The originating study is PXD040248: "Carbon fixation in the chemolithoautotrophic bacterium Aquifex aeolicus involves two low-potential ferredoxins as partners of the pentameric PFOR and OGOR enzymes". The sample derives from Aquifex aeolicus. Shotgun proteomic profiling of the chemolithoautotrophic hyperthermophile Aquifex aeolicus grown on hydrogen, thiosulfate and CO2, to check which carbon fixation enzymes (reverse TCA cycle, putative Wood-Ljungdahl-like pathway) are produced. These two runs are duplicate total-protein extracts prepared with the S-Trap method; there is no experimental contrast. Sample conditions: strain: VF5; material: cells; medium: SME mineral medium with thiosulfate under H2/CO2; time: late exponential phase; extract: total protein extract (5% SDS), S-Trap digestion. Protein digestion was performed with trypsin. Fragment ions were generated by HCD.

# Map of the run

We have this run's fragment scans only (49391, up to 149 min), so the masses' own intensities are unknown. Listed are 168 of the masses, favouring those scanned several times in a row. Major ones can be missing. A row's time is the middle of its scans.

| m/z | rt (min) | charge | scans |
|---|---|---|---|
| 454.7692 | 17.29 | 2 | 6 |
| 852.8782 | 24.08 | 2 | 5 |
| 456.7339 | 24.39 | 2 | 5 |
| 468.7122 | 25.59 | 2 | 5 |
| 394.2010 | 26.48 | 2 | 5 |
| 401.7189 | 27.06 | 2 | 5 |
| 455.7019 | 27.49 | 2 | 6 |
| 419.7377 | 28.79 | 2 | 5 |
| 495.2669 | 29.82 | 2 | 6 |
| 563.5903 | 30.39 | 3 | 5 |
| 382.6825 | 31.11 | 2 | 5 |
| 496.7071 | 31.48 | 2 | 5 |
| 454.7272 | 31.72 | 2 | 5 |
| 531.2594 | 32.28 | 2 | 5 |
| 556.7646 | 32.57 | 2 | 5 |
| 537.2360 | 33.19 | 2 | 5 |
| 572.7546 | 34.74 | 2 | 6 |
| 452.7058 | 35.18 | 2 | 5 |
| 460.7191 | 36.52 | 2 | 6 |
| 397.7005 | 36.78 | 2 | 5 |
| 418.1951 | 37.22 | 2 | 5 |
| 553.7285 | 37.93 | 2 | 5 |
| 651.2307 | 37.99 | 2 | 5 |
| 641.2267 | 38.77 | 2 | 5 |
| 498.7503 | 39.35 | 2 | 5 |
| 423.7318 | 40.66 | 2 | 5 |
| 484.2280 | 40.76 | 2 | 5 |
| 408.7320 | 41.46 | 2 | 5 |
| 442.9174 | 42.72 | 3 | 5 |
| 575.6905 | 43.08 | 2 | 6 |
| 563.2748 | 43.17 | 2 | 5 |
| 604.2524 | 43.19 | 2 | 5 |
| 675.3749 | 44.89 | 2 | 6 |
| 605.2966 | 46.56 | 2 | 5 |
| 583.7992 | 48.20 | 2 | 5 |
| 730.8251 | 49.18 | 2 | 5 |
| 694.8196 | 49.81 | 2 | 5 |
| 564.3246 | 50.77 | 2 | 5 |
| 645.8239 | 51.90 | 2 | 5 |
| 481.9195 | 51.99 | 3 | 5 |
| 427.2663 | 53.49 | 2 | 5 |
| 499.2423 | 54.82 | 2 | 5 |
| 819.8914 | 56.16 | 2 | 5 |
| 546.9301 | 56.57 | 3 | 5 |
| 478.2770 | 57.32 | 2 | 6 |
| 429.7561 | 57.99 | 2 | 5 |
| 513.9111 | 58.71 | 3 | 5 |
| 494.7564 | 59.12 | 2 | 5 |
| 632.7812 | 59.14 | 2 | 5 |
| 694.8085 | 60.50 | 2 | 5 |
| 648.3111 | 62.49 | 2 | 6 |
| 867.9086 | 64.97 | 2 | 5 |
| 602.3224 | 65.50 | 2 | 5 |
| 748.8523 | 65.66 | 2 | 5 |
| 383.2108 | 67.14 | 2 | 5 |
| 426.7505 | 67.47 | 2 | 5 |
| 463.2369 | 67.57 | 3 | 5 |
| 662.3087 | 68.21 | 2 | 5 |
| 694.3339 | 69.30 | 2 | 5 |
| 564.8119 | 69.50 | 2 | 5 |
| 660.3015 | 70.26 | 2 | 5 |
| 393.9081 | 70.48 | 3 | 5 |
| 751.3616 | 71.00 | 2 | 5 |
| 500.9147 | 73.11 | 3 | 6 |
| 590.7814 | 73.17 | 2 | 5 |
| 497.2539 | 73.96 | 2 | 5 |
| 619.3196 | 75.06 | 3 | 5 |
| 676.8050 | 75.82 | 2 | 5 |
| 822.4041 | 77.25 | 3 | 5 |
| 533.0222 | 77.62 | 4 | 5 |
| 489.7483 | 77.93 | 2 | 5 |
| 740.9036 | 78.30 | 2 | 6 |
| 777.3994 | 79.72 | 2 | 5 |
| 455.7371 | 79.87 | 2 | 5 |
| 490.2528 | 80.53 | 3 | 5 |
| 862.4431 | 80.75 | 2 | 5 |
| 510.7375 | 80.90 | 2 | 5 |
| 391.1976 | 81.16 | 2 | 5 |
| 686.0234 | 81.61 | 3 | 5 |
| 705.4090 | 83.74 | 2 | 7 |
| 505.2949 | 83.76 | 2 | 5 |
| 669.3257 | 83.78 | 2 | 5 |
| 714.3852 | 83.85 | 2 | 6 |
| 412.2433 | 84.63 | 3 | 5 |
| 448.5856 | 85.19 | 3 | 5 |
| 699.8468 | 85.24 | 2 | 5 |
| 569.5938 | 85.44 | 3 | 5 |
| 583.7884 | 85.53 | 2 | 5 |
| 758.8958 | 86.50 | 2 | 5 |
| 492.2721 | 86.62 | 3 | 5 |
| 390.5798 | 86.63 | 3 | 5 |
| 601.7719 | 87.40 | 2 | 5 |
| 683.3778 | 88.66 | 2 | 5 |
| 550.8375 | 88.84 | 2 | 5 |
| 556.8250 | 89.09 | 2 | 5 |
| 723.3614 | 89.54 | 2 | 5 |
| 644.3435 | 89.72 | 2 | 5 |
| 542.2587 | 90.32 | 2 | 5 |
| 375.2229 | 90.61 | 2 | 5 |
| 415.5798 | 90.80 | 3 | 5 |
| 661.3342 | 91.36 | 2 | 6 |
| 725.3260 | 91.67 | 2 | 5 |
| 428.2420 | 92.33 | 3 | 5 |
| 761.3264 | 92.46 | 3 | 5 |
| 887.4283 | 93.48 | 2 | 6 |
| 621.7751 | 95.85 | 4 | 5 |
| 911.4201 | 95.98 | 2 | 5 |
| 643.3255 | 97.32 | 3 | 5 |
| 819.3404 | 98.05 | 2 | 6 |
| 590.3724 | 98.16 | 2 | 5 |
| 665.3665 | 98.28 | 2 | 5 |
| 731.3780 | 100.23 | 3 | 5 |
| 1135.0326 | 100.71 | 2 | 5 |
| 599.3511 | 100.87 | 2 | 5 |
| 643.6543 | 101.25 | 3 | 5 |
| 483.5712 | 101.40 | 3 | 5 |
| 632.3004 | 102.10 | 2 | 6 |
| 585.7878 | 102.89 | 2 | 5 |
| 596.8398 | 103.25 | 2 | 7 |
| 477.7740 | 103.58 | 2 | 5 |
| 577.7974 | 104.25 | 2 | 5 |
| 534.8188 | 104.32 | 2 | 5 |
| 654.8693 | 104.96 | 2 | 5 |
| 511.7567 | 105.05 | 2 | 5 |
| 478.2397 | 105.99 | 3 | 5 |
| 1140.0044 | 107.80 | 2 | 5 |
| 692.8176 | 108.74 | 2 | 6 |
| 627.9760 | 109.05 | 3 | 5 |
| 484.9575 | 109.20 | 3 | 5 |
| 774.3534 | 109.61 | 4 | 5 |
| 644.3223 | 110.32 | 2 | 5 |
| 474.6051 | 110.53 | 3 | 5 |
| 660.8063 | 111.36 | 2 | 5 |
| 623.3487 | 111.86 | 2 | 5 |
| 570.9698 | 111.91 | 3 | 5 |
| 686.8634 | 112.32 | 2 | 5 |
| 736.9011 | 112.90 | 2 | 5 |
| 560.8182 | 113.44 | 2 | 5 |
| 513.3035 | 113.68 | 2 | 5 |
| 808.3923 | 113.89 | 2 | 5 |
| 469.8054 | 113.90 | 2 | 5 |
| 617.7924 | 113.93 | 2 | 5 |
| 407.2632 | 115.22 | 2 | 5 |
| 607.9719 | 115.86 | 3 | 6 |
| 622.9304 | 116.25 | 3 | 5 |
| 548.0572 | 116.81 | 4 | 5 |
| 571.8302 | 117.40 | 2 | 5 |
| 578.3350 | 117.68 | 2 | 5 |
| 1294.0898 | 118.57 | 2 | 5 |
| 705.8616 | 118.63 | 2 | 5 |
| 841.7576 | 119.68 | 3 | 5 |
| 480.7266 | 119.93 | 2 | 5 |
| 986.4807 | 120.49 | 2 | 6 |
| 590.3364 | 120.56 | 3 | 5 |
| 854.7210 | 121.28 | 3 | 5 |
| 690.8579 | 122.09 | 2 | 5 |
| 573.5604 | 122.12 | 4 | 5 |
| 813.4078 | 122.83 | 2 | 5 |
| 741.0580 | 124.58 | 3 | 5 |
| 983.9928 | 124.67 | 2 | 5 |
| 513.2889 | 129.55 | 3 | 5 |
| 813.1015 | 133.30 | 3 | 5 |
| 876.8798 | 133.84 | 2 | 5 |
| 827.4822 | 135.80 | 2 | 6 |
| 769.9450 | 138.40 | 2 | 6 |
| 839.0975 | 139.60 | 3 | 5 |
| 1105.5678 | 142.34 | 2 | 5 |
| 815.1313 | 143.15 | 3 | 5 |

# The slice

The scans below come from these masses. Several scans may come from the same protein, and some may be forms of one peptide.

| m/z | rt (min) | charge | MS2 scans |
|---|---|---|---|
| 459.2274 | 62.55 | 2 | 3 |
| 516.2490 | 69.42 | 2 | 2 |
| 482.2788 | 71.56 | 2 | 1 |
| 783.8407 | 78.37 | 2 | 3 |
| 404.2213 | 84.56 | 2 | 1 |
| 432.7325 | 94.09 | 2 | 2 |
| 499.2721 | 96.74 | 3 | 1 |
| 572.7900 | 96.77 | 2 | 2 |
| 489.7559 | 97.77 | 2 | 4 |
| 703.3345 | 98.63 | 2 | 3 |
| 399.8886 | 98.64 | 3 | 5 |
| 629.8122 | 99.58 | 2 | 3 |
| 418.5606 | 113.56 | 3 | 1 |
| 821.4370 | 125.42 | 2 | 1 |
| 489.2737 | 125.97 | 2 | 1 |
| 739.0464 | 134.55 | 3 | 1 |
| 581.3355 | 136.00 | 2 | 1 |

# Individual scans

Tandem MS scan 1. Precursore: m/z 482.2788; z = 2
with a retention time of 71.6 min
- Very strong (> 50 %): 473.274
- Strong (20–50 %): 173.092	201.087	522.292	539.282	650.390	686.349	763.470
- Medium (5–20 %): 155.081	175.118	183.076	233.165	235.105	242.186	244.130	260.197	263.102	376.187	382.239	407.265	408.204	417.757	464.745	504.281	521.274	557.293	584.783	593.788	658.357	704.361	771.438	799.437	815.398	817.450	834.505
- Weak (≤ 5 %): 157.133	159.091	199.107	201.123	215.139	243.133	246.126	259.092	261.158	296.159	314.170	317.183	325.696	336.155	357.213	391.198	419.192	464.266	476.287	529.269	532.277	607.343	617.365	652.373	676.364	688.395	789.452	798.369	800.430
Leading candidate: EALKDFIK (99%)
Source protein: Superoxide dismutase [Fe] (sodB, O67470)
Fragment annotation:
y2 +IK	260.197
y3 +F	407.265
y4 +D	522.292
y5 +K	650.390
y5(2+)	325.696
y6 +L	763.470
y6(2+)	382.239
y7 +A	834.505
y7(2+)	417.757
b2 +EA	201.087
b3 +L	314.170
b5 +KD	557.293
b6 +F	704.361
b7 +I	817.450
y2-H2O	242.186
y4-H2O	504.281
y5-NH3(2+)	317.183
b2-H2O	183.076
b3-H2O	296.159
b5-H2O	539.282
b6-H2O	686.349
b7-H2O	799.437
a2	173.092
a6	676.364
a7	789.452
prec-H2O(2+)	473.274
internal FI-CO	233.165
internal DF-CO	235.105
internal KD	244.130
internal FI	261.158
internal DF	263.102
internal LKD	357.213
internal DFI	376.187
internal KDF	391.198

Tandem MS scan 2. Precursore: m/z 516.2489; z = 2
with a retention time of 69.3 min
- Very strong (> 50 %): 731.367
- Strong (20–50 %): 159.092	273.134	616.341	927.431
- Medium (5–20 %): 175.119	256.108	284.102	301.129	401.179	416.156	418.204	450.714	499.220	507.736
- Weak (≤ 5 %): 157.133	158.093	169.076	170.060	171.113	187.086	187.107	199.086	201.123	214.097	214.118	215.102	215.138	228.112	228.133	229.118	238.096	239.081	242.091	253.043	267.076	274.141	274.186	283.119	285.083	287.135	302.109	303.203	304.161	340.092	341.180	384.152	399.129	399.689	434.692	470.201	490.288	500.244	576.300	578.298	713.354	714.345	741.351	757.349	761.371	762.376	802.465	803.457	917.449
Leading candidate: NWDVVNER (99%)
Source protein: Superoxide dismutase [Fe] (sodB, O67470)
Fragment annotation:
y1 +R	175.119
y2 +E	304.161
y3 +N	418.204
y5 +VV	616.341
y6 +D	731.367
y7 +W	917.449
b2 +NW	301.129
b3 +D	416.156
y1-NH3	158.093
y2-NH3	287.135
y3-NH3	401.179
y4-NH3	500.244
y6-H2O	713.354
y6-NH3	714.345
y7-NH3(2+)	450.714
b2-H2O	283.119
b2-NH3	284.102
b3-NH3	399.129
a2	273.134
prec-NH3(2+)	507.736
internal DV-CO	187.107
internal VN	214.118
internal DV	215.102
immonium W	159.092

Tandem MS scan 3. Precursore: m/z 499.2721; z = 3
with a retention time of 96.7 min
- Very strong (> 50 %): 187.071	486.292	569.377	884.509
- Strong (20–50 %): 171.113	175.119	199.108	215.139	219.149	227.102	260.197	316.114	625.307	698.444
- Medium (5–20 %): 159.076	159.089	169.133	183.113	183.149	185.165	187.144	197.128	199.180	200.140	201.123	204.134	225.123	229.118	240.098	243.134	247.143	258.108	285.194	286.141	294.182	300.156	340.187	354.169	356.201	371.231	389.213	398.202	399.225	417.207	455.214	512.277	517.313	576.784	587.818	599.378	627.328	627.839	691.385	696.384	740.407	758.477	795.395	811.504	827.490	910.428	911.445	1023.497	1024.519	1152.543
Leading candidate: NKRPPYIDAFFK (90%)
Source protein: Superoxide dismutase [Fe] (sodB, O67470)
Fragment annotation:
y2 +FK	294.182
y4 +AF	512.277
y6 +ID	740.407
y10(2+)	627.328
y11(2+) +K	691.385

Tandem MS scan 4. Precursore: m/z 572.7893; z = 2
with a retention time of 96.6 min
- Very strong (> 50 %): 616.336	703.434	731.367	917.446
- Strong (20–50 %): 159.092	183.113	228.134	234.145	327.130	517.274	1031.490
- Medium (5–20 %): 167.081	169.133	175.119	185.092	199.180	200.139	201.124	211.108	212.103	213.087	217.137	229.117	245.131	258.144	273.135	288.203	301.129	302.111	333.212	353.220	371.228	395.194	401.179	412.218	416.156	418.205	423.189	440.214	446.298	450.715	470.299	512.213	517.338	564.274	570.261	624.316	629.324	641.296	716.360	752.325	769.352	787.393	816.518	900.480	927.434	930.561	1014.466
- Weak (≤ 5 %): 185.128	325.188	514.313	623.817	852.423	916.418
Relative to scan 2, the neutral mass is about 113.08 Da heavier. Recurring here: that scan's y1, y3, y5, y6 and y7.
Leading candidate: INWDVVNER (99%)
Source protein: Superoxide dismutase [Fe] (sodB, O67470)
Fragment annotation:
y1 +R	175.119
y3 +NE	418.205
y4 +V	517.274
y5 +V	616.336
y6 +D	731.367
y7 +W	917.446
y8 +N	1031.490
b2 +IN	228.134
y3-NH3	401.179
y7-NH3(2+)	450.715
y8-NH3	1014.466
b2-NH3	211.108
b4-NH3	512.213
a2	200.139
prec-NH3(2+)	564.274
internal NW-CO	273.135
internal NW	301.129
internal WD	302.111
internal NWD	416.156
immonium W	159.092

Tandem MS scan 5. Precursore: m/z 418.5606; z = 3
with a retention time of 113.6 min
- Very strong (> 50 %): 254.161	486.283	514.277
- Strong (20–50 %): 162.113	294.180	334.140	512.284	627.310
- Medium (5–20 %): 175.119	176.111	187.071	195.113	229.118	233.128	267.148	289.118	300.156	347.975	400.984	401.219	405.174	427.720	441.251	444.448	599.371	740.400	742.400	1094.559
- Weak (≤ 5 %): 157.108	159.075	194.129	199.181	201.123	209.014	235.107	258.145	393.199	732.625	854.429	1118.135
Compared with scan 3, this peptide measures about 242.13 Da lighter. Shared peaks include that scan's y2, y4 and y6.
Leading candidate: RPPYIDAFFK (99%)
Source protein: Superoxide dismutase [Fe] (sodB, O67470)
Fragment annotation:
y2 +FK	294.180
y3 +F	441.251
y4 +A	512.284
y5 +D	627.310
y6 +I	740.400
b2 +RP	254.161
b3(2+) +P	176.111
b4 +Y	514.277
a4	486.283
internal DA-CO	159.075
internal DA	187.071
internal PP	195.113
internal ID-CO	201.123
internal ID	229.118
internal IDA	300.156
internal DAF	334.140

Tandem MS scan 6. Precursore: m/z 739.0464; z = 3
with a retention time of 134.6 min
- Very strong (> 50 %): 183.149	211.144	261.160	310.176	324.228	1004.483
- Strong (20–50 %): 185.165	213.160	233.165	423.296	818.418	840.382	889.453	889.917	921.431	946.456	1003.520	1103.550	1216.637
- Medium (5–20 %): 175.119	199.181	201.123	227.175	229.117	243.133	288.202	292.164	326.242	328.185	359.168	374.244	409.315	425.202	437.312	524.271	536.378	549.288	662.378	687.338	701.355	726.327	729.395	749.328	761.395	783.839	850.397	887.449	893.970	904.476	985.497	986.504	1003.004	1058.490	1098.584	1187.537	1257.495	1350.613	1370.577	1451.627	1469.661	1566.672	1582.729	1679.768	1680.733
Leading candidate: IPLIVIDTYEHAYYVDYK (99%)
Source protein: Superoxide dismutase [Fe] (sodB, O67470)
Fragment annotation:
y2 +YK	310.176
y3 +D	425.202
y4 +V	524.271
y5 +Y	687.338
y6 +Y	850.397
y7 +A	921.431
y8 +H	1058.490
y9 +E	1187.537
y11(2+) +TY	726.327
y12 +D	1566.672
y12(2+)	783.839
y13 +I	1679.768
y13(2+)	840.382
y14(2+) +V	889.917
y15(2+) +I	946.456
y16(2+) +L	1003.004
y17(3+) +P	701.355
b2 +IP	211.144
b3 +L	324.228
b4 +I	437.312
b5 +V	536.378
y2-H2O	292.164
a2	183.149
a4	409.315
internal IV-CO	185.165
internal LI-CO	199.181
internal ID-CO	201.123
internal IV	213.160
internal LI	227.175
internal ID	229.117
internal LIV	326.242
internal VID	328.185
internal PLIV	423.296

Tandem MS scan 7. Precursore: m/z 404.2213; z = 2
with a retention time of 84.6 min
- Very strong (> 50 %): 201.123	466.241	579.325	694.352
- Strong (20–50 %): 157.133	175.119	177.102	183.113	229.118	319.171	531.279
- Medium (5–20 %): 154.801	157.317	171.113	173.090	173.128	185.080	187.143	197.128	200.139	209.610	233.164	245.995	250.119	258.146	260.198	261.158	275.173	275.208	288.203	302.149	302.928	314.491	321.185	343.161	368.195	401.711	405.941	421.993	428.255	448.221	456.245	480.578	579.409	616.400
Leading candidate: LDIFSGR (99%)
Source protein: Superoxide dismutase [Fe] (sodB, O67470)
Fragment annotation:
y1 +R	175.119
y3 +SG	319.171
y4 +F	466.241
y5 +I	579.325
y6 +D	694.352
b2 +LD	229.118
y3-NH3	302.149
a2	201.123
internal IF-CO	233.164
internal IF	261.158

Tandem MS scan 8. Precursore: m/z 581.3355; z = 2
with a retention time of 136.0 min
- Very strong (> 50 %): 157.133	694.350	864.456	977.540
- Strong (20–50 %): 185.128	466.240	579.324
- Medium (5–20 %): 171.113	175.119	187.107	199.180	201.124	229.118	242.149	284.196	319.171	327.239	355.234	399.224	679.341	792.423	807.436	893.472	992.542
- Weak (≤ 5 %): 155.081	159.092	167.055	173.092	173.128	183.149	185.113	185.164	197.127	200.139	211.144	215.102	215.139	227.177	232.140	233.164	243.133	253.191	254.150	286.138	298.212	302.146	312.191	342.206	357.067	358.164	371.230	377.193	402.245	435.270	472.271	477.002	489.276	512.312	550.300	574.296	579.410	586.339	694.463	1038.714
Against scan 7, the neutral mass is about 354.23 Da heavier. Recurring here: scan 7's y1, y3, y4, y5 and y6.
Leading candidate: AILGLDIFSGR (99%)
Source protein: Superoxide dismutase [Fe] (sodB, O67470)
Fragment annotation:
y1 +R	175.119
y2 +G	232.140
y3 +S	319.171
y4 +F	466.240
y5 +I	579.324
y6 +D	694.350
y7 +L	807.436
y8 +G	864.456
y9 +L	977.540
y9(2+)	489.276
b2 +AI	185.128
b3 +L	298.212
b4 +G	355.234
y3-NH3	302.146
a2	157.133
a4	327.239
internal LG	171.113
internal IL-CO	199.180
internal LD-CO	201.124
internal IL	227.177
internal LD	229.118
internal ILG	284.196
internal GLD	286.138
internal LGLD	399.224

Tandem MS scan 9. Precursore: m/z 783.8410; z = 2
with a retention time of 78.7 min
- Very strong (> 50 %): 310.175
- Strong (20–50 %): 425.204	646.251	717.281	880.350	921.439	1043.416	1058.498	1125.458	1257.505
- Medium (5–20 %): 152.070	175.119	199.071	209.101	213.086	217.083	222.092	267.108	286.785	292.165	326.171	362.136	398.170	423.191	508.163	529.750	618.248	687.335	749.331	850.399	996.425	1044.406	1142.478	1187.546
Relative to scan 6, this peptide measures about 648.45 Da lighter. Recurring here: that scan's y2, y3, y5, y6, y7, y8 and y9.
Leading candidate: DTYEHAYYVDYK (99%)
Source protein: Superoxide dismutase [Fe] (sodB, O67470)
Fragment annotation:
y2 +YK	310.175
y3 +D	425.204
y5 +YV	687.335
y6 +Y	850.399
y7 +A	921.439
y8 +H	1058.498
y8(2+)	529.750
y9 +E	1187.546
b2 +DT	217.083
b5 +YEH	646.251
b6 +A	717.281
b7 +Y	880.350
b8 +Y	1043.416
b9 +V	1142.478
b10 +D	1257.505
y2-H2O	292.165
b2-H2O	199.071
b3-H2O	362.136
internal EH	267.108
internal AYY	398.170

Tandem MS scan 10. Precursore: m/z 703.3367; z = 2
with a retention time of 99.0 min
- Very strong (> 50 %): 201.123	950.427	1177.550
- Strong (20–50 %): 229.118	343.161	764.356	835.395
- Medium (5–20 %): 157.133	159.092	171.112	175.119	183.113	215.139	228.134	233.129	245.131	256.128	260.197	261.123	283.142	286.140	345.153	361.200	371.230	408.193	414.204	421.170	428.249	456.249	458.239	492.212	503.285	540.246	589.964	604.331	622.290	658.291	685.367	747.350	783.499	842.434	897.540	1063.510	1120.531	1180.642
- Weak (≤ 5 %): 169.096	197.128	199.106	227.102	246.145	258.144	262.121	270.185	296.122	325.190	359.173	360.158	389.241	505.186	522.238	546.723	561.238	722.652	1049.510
Leading candidate: DLGGLDAC(cam)TNELK (99%)
Source protein: Superoxide dismutase [Fe] (sodB, O67470)
Fragment annotation:
y2 +LK	260.197
y3 +E	389.241
y4 +N	503.285
y5 +T	604.331
y6 +C(cam)	764.356
y7 +A	835.395
y8 +D	950.427
y9 +L	1063.510
y10 +G	1120.531
y11 +G	1177.550
b2 +DL	229.118
b3 +G	286.140
b4 +G	343.161
b5 +L	456.249
y3-H2O	371.230
a2	201.123
a3	258.144
a5	428.249
internal LG	171.112
internal LGG	228.134

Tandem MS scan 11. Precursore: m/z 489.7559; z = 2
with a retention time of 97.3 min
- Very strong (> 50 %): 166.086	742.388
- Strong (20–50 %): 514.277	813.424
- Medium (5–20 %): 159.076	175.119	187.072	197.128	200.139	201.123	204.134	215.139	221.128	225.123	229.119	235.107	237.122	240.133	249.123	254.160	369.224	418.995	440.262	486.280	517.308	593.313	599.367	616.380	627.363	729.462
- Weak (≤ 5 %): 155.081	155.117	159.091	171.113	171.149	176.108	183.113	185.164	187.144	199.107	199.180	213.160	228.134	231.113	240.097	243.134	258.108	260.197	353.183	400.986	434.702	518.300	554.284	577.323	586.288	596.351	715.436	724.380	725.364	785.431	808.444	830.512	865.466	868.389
Compared with scan 5, this peptide measures about 275.16 Da lighter. The peaks in common include that scan's b2 and b4. Moved by the same mass: that scan's y3 to 166.086 (y1 here), y4 to 237.122 (y2 here).
Leading candidate: RPPYIDAF (98%)
Source protein: Superoxide dismutase [Fe] (sodB, O67470)
Fragment annotation:
y1 +F	166.086
y2 +A	237.122
b2 +RP	254.160
b4 +PY	514.277
b5 +I	627.363
b6 +D	742.388
b7 +A	813.424
b6-H2O	724.380
a4	486.280
a5	599.367
a7	785.431
internal DA-CO	159.076
internal DA	187.072
internal ID-CO	201.123
internal ID	229.119
internal PPYID	586.288

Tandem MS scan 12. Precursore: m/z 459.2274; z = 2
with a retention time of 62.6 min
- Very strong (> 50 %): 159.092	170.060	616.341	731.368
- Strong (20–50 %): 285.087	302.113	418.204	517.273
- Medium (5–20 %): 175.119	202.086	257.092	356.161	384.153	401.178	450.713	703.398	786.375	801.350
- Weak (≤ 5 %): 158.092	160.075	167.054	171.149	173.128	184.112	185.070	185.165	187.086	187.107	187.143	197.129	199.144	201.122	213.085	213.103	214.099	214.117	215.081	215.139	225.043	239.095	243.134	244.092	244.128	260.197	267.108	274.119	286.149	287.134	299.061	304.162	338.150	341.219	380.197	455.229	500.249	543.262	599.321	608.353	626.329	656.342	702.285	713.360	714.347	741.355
Against scan 2, this peptide measures about 114.04 Da lighter. The peaks in common include that scan's y1, y2, y3, y5 and y6. Moved by the same mass: that scan's b3 to 302.113 (b2 here).
Leading candidate: WDVVNER (99%)
Source protein: Superoxide dismutase [Fe] (sodB, O67470)
Fragment annotation:
y1 +R	175.119
y2 +E	304.162
y3 +N	418.204
y4 +V	517.273
y5 +V	616.341
y6 +D	731.368
b2 +WD	302.113
b3 +V	401.178
b4 +V	500.249
y1-NH3	158.092
y2-H2O	286.149
y2-NH3	287.134
y6-H2O	713.360
y6-NH3	714.347
a2	274.119
prec-NH3(2+)	450.713
internal VV-CO	171.149
internal VV	199.144
internal VN	214.117
internal NE	244.092
immonium W	159.092

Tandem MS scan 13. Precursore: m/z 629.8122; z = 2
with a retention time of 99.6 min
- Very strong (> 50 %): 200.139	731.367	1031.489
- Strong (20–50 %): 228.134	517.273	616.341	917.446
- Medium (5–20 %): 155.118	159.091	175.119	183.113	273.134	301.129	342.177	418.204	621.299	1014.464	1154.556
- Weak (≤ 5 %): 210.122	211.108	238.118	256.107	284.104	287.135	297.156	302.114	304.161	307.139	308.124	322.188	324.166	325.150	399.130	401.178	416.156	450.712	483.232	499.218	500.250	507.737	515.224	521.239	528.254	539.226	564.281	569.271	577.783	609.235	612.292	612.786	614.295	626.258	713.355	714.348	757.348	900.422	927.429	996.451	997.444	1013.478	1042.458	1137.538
Against scan 4, this peptide measures about 114.05 Da heavier. Shared peaks include scan 4's y1, y3, y4, y5, y6, y7 and y8. Shifted by that mass: that scan's b2 to 342.177 (b3 here).
Leading candidate: NINWDVVNER (99%)
Source protein: Superoxide dismutase [Fe] (sodB, O67470)
Fragment annotation:
y1 +R	175.119
y2 +E	304.161
y3 +N	418.204
y4 +V	517.273
y5 +V	616.341
y6 +D	731.367
y7 +W	917.446
y8 +N	1031.489
b2 +NI	228.134
b3 +N	342.177
b4 +W	528.254
y2-NH3	287.135
y3-NH3	401.178
y4-NH3	500.250
y6-H2O	713.355
y6-NH3	714.348
y7-NH3	900.422
y7-NH3(2+)	450.712
y8-H2O	1013.478
y8-NH3	1014.464
y8-NH3(2+)	507.737
y9-NH3(2+)	564.281
b2-H2O	210.122
b2-NH3	211.108
b3-H2O	324.166
b3-NH3	325.150
b5-NH3	626.258
a2	200.139
prec-NH3(2+)	621.299
internal NW-CO	273.134
internal NW	301.129
internal WD	302.114
internal NWD	416.156
internal NWDV	515.224
immonium W	159.091

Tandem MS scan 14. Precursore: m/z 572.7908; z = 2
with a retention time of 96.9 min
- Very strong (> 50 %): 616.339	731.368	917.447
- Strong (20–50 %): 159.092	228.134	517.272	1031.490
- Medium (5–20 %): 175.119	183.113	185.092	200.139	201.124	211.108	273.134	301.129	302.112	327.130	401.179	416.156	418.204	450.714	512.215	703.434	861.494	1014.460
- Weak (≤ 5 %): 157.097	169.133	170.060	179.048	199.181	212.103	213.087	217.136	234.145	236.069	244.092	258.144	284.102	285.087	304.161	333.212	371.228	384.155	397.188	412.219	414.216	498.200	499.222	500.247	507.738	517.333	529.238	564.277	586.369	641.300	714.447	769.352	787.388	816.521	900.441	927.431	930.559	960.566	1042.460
Same precursor as scan 4 and at about the same time. The peaks in common include that scan's b2, y1, y3, y4, y5, y6, y7 and y8.
Leading candidate: INWDVVNER (99%)
Source protein: Superoxide dismutase [Fe] (sodB, O67470)
Fragment annotation:
y1 +R	175.119
y2 +E	304.161
y3 +N	418.204
y4 +V	517.272
y5 +V	616.339
y6 +D	731.368
y7 +W	917.447
y8 +N	1031.490
b2 +IN	228.134
b3 +W	414.216
b4 +D	529.238
y3-NH3	401.179
y4-NH3	500.247
y7-NH3(2+)	450.714
y8-NH3	1014.460
y8-NH3(2+)	507.738
b2-NH3	211.108
b3-NH3	397.188
b4-NH3	512.215
a2	200.139
prec-NH3(2+)	564.277
internal NE	244.092
internal NW-CO	273.134
internal NW	301.129
internal WD	302.112
internal NWD	416.156
immonium W	159.092

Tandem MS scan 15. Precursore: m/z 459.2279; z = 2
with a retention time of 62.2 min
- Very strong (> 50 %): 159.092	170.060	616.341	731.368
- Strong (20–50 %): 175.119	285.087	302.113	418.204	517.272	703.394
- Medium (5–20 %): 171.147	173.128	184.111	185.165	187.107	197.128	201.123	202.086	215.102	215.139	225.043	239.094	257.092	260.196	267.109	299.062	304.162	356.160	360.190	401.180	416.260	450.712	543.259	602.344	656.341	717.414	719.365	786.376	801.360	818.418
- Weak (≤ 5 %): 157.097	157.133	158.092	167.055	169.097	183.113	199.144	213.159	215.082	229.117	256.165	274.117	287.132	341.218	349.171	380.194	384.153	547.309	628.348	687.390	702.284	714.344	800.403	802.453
Same precursor as scan 12 and at about the same time. Recurring here: scan 12's b2, b3, y1, y2, y3, y4, y5 and y6.
Leading candidate: WDVVNER (99%)
Source protein: Superoxide dismutase [Fe] (sodB, O67470)
Fragment annotation:
y1 +R	175.119
y2 +E	304.162
y3 +N	418.204
y4 +V	517.272
y5 +V	616.341
y6 +D	731.368
b2 +WD	302.113
b3 +V	401.180
y1-NH3	158.092
y2-NH3	287.132
y6-NH3	714.344
a2	274.117
prec-NH3(2+)	450.712
internal VV-CO	171.147
internal DV-CO	187.107
internal VV	199.144
internal DV	215.102
immonium W	159.092

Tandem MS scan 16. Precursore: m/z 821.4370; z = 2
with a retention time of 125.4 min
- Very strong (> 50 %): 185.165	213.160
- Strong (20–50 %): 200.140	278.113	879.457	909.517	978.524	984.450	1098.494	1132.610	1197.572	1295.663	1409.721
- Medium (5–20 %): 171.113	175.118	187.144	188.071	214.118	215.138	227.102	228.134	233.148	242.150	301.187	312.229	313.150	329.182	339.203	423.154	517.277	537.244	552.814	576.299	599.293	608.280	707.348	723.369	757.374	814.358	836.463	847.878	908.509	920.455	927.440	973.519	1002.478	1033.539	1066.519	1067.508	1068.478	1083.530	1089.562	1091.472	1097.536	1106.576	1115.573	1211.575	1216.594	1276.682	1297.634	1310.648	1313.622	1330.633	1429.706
Leading candidate: LVVNGLDAHNVYNLT (99%)
Source protein: Superoxide dismutase [Fe] (sodB, O67470)
Fragment annotation:
y2 +LT	233.148
y6	723.369
y11	1216.594
y12 +N	1330.633
y13 +V	1429.706
b2 +LV	213.160
b3 +V	312.229
b10	1033.539
b10(2+)	517.277
b11 +V	1132.610
b12 +Y	1295.663
b13 +N	1409.721
y2-H2O	215.138
y3-H2O	329.182
y12-NH3	1313.622
b11-NH3	1115.573
a2	185.165

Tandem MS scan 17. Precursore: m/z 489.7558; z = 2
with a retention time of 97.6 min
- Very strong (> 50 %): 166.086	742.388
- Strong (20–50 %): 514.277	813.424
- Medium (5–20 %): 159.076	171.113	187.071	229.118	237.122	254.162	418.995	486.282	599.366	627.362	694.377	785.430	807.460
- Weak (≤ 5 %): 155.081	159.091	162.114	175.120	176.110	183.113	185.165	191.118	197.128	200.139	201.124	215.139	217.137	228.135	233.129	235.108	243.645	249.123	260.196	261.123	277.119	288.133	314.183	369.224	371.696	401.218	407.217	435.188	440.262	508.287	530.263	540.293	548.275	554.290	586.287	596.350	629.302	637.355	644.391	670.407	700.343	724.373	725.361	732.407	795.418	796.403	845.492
The same precursor as scan 11 and at about the same time. Recurring here: scan 11's b2, b4, b5, b6, b7, y1 and y2.
Leading candidate: RPPYIDAF (95%)
Source protein: Superoxide dismutase [Fe] (sodB, O67470)
Fragment annotation:
y1 +F	166.086
y2 +A	237.122
y6	725.361
b2 +RP	254.162
b4 +PY	514.277
b5 +I	627.362
b5(2+)	314.183
b6 +D	742.388
b6(2+)	371.696
b7 +A	813.424
b7(2+)	407.217
b6-H2O	724.373
b7-H2O	795.418
b7-NH3	796.403
a4	486.282
a5	599.366
a7	785.430
internal DA-CO	159.076
internal DA	187.071
internal ID-CO	201.124
internal ID	229.118
internal PY-CO	233.129
internal PY	261.123
internal PPYID	586.287

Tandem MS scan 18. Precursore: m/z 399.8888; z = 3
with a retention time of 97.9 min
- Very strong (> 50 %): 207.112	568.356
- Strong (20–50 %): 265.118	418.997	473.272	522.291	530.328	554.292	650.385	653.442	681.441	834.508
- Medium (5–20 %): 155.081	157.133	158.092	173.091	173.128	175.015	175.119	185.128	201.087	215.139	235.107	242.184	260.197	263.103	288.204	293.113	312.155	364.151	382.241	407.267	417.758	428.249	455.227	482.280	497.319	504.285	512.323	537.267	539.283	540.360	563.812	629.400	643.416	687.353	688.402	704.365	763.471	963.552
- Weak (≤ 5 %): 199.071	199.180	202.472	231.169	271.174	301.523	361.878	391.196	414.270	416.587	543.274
Compared with scan 1, this peptide measures about 234.10 Da heavier. The peaks in common include scan 1's y2, y3, y4, y5, y6, y6(2+), y7 and y7(2+).
Leading candidate: AYEALKDFIK (99%)
Source protein: Superoxide dismutase [Fe] (sodB, O67470)
Fragment annotation:
y2 +IK	260.197
y3 +F	407.267
y4 +D	522.291
y5 +K	650.385
y6 +L	763.471
y6(2+)	382.241
y7 +A	834.508
y7(2+)	417.758
y8 +E	963.552
y8(2+)	482.280
y9(2+) +Y	563.812
b2 +AY	235.107
b3 +E	364.151
y2-H2O	242.184
y4-H2O	504.285
y8-H2O(2+)	473.272
a2	207.112
internal KDF	391.196
internal ALKD	428.249

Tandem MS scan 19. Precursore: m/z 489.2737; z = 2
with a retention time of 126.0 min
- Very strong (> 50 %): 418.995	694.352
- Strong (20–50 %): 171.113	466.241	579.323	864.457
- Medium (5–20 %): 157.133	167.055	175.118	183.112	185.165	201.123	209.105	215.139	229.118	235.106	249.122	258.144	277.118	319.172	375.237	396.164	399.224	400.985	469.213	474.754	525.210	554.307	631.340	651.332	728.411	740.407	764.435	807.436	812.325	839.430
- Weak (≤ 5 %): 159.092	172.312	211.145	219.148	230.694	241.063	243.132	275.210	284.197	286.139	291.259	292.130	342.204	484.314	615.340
Compared with scan 7, the neutral mass is about 170.10 Da heavier. Recurring here: that scan's y1, y3, y4, y5 and y6. Shifted by that mass: that scan's b2 to 399.224 (b4 here).
Leading candidate: LGLDIFSGR (99%)
Source protein: Superoxide dismutase [Fe] (sodB, O67470)
Fragment annotation:
y1 +R	175.118
y3 +SG	319.172
y4 +F	466.241
y5 +I	579.323
y6 +D	694.352
y7 +L	807.436
y8 +G	864.457
b2 +LG	171.113
b3 +L	284.197
b4 +D	399.224
internal LD-CO	201.123
internal LD	229.118
internal FS	235.106
internal GLD	286.139
internal FSG	292.130
internal LDI	342.204

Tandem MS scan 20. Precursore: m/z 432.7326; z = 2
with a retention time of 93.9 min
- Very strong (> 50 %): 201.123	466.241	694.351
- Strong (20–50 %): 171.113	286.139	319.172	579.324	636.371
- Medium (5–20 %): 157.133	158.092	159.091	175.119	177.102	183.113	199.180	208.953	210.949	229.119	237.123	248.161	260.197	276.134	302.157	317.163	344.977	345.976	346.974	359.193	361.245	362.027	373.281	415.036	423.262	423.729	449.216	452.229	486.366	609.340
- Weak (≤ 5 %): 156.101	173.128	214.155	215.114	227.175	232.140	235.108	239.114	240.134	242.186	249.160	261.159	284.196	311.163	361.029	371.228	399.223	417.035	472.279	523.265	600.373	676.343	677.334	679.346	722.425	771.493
Compared with scan 7, this peptide measures about 57.02 Da heavier. Recurring here: scan 7's y1, y3, y4, y5 and y6. Moved by the same mass: that scan's b2 to 286.139 (b3 here).
Leading candidate: GLDIFSGR (99%)
Source protein: Superoxide dismutase [Fe] (sodB, O67470)
Fragment annotation:
y1 +R	175.119
y2 +G	232.140
y3 +S	319.172
y4 +F	466.241
y5 +I	579.324
y6 +D	694.351
b2 +GL	171.113
b3 +D	286.139
b4 +I	399.223
y1-NH3	158.092
y2-NH3	215.114
y4-NH3	449.216
y6-H2O	676.343
a4	371.228
prec-H2O(2+)	423.729
internal LD-CO	201.123
internal LD	229.119
internal FS	235.108
internal IF	261.159

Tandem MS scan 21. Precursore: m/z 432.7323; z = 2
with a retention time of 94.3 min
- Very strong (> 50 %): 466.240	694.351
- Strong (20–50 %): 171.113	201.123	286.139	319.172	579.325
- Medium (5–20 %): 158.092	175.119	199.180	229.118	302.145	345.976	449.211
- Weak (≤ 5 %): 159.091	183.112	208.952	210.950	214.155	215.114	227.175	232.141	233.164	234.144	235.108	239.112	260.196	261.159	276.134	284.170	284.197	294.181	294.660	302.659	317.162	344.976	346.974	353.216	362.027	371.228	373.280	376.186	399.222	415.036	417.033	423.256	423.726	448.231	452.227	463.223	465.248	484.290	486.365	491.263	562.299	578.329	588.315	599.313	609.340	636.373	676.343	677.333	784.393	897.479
Same precursor as scan 20 and at about the same time. The peaks in common include scan 20's b3, b4, y1, y2, y3, y4, y5 and y6.
Leading candidate: GLDIFSGR (99%)
Source protein: Superoxide dismutase [Fe] (sodB, O67470)
Fragment annotation:
y1 +R	175.119
y2 +G	232.141
y3 +S	319.172
y4 +F	466.240
y5 +I	579.325
y6 +D	694.351
b2 +GL	171.113
b3 +D	286.139
b4 +I	399.222
y1-NH3	158.092
y2-NH3	215.114
y3-NH3	302.145
y4-H2O	448.231
y4-NH3	449.211
y5-NH3	562.299
y6-H2O	676.343
a4	371.228
prec-H2O(2+)	423.726
internal LD-CO	201.123
internal LD	229.118
internal IF-CO	233.164
internal FS	235.108
internal IF	261.159
internal DIF	376.186

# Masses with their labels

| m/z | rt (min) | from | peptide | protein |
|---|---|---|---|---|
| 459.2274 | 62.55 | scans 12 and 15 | WDVVNER | sodB |
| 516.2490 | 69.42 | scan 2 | NWDVVNER | sodB |
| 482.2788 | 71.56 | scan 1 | EALKDFIK | sodB |
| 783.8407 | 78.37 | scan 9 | DTYEHAYYVDYK | sodB |
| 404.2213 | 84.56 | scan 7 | LDIFSGR | sodB |
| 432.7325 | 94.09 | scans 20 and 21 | GLDIFSGR | sodB |
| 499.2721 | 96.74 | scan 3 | NKRPPYIDAFFK | sodB |
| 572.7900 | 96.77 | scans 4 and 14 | INWDVVNER | sodB |
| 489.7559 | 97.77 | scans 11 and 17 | RPPYIDAF | sodB |
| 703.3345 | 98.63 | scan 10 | DLGGLDAC(cam)TNELK | sodB |
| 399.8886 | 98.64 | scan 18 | AYEALKDFIK | sodB |
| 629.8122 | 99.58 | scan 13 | NINWDVVNER | sodB |
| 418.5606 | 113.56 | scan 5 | RPPYIDAFFK | sodB |
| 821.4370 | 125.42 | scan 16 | LVVNGLDAHNVYNLT | sodB |
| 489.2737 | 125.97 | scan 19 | LGLDIFSGR | sodB |
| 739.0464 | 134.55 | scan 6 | IPLIVIDTYEHAYYVDYK | sodB |
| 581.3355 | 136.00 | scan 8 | AILGLDIFSGR | sodB |

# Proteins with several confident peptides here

- Scans 1, 2, 3, 4, 5, 6, 7, 8, 9, 10, 11, 12, 13, 14, 15, 16, 17, 18, 19, 20 and 21: 17 peptides of Superoxide dismutase [Fe] (sodB, O67470). These scans cover residues 108-120, 130-155, 158-197 and 204-213 of its 213 residues.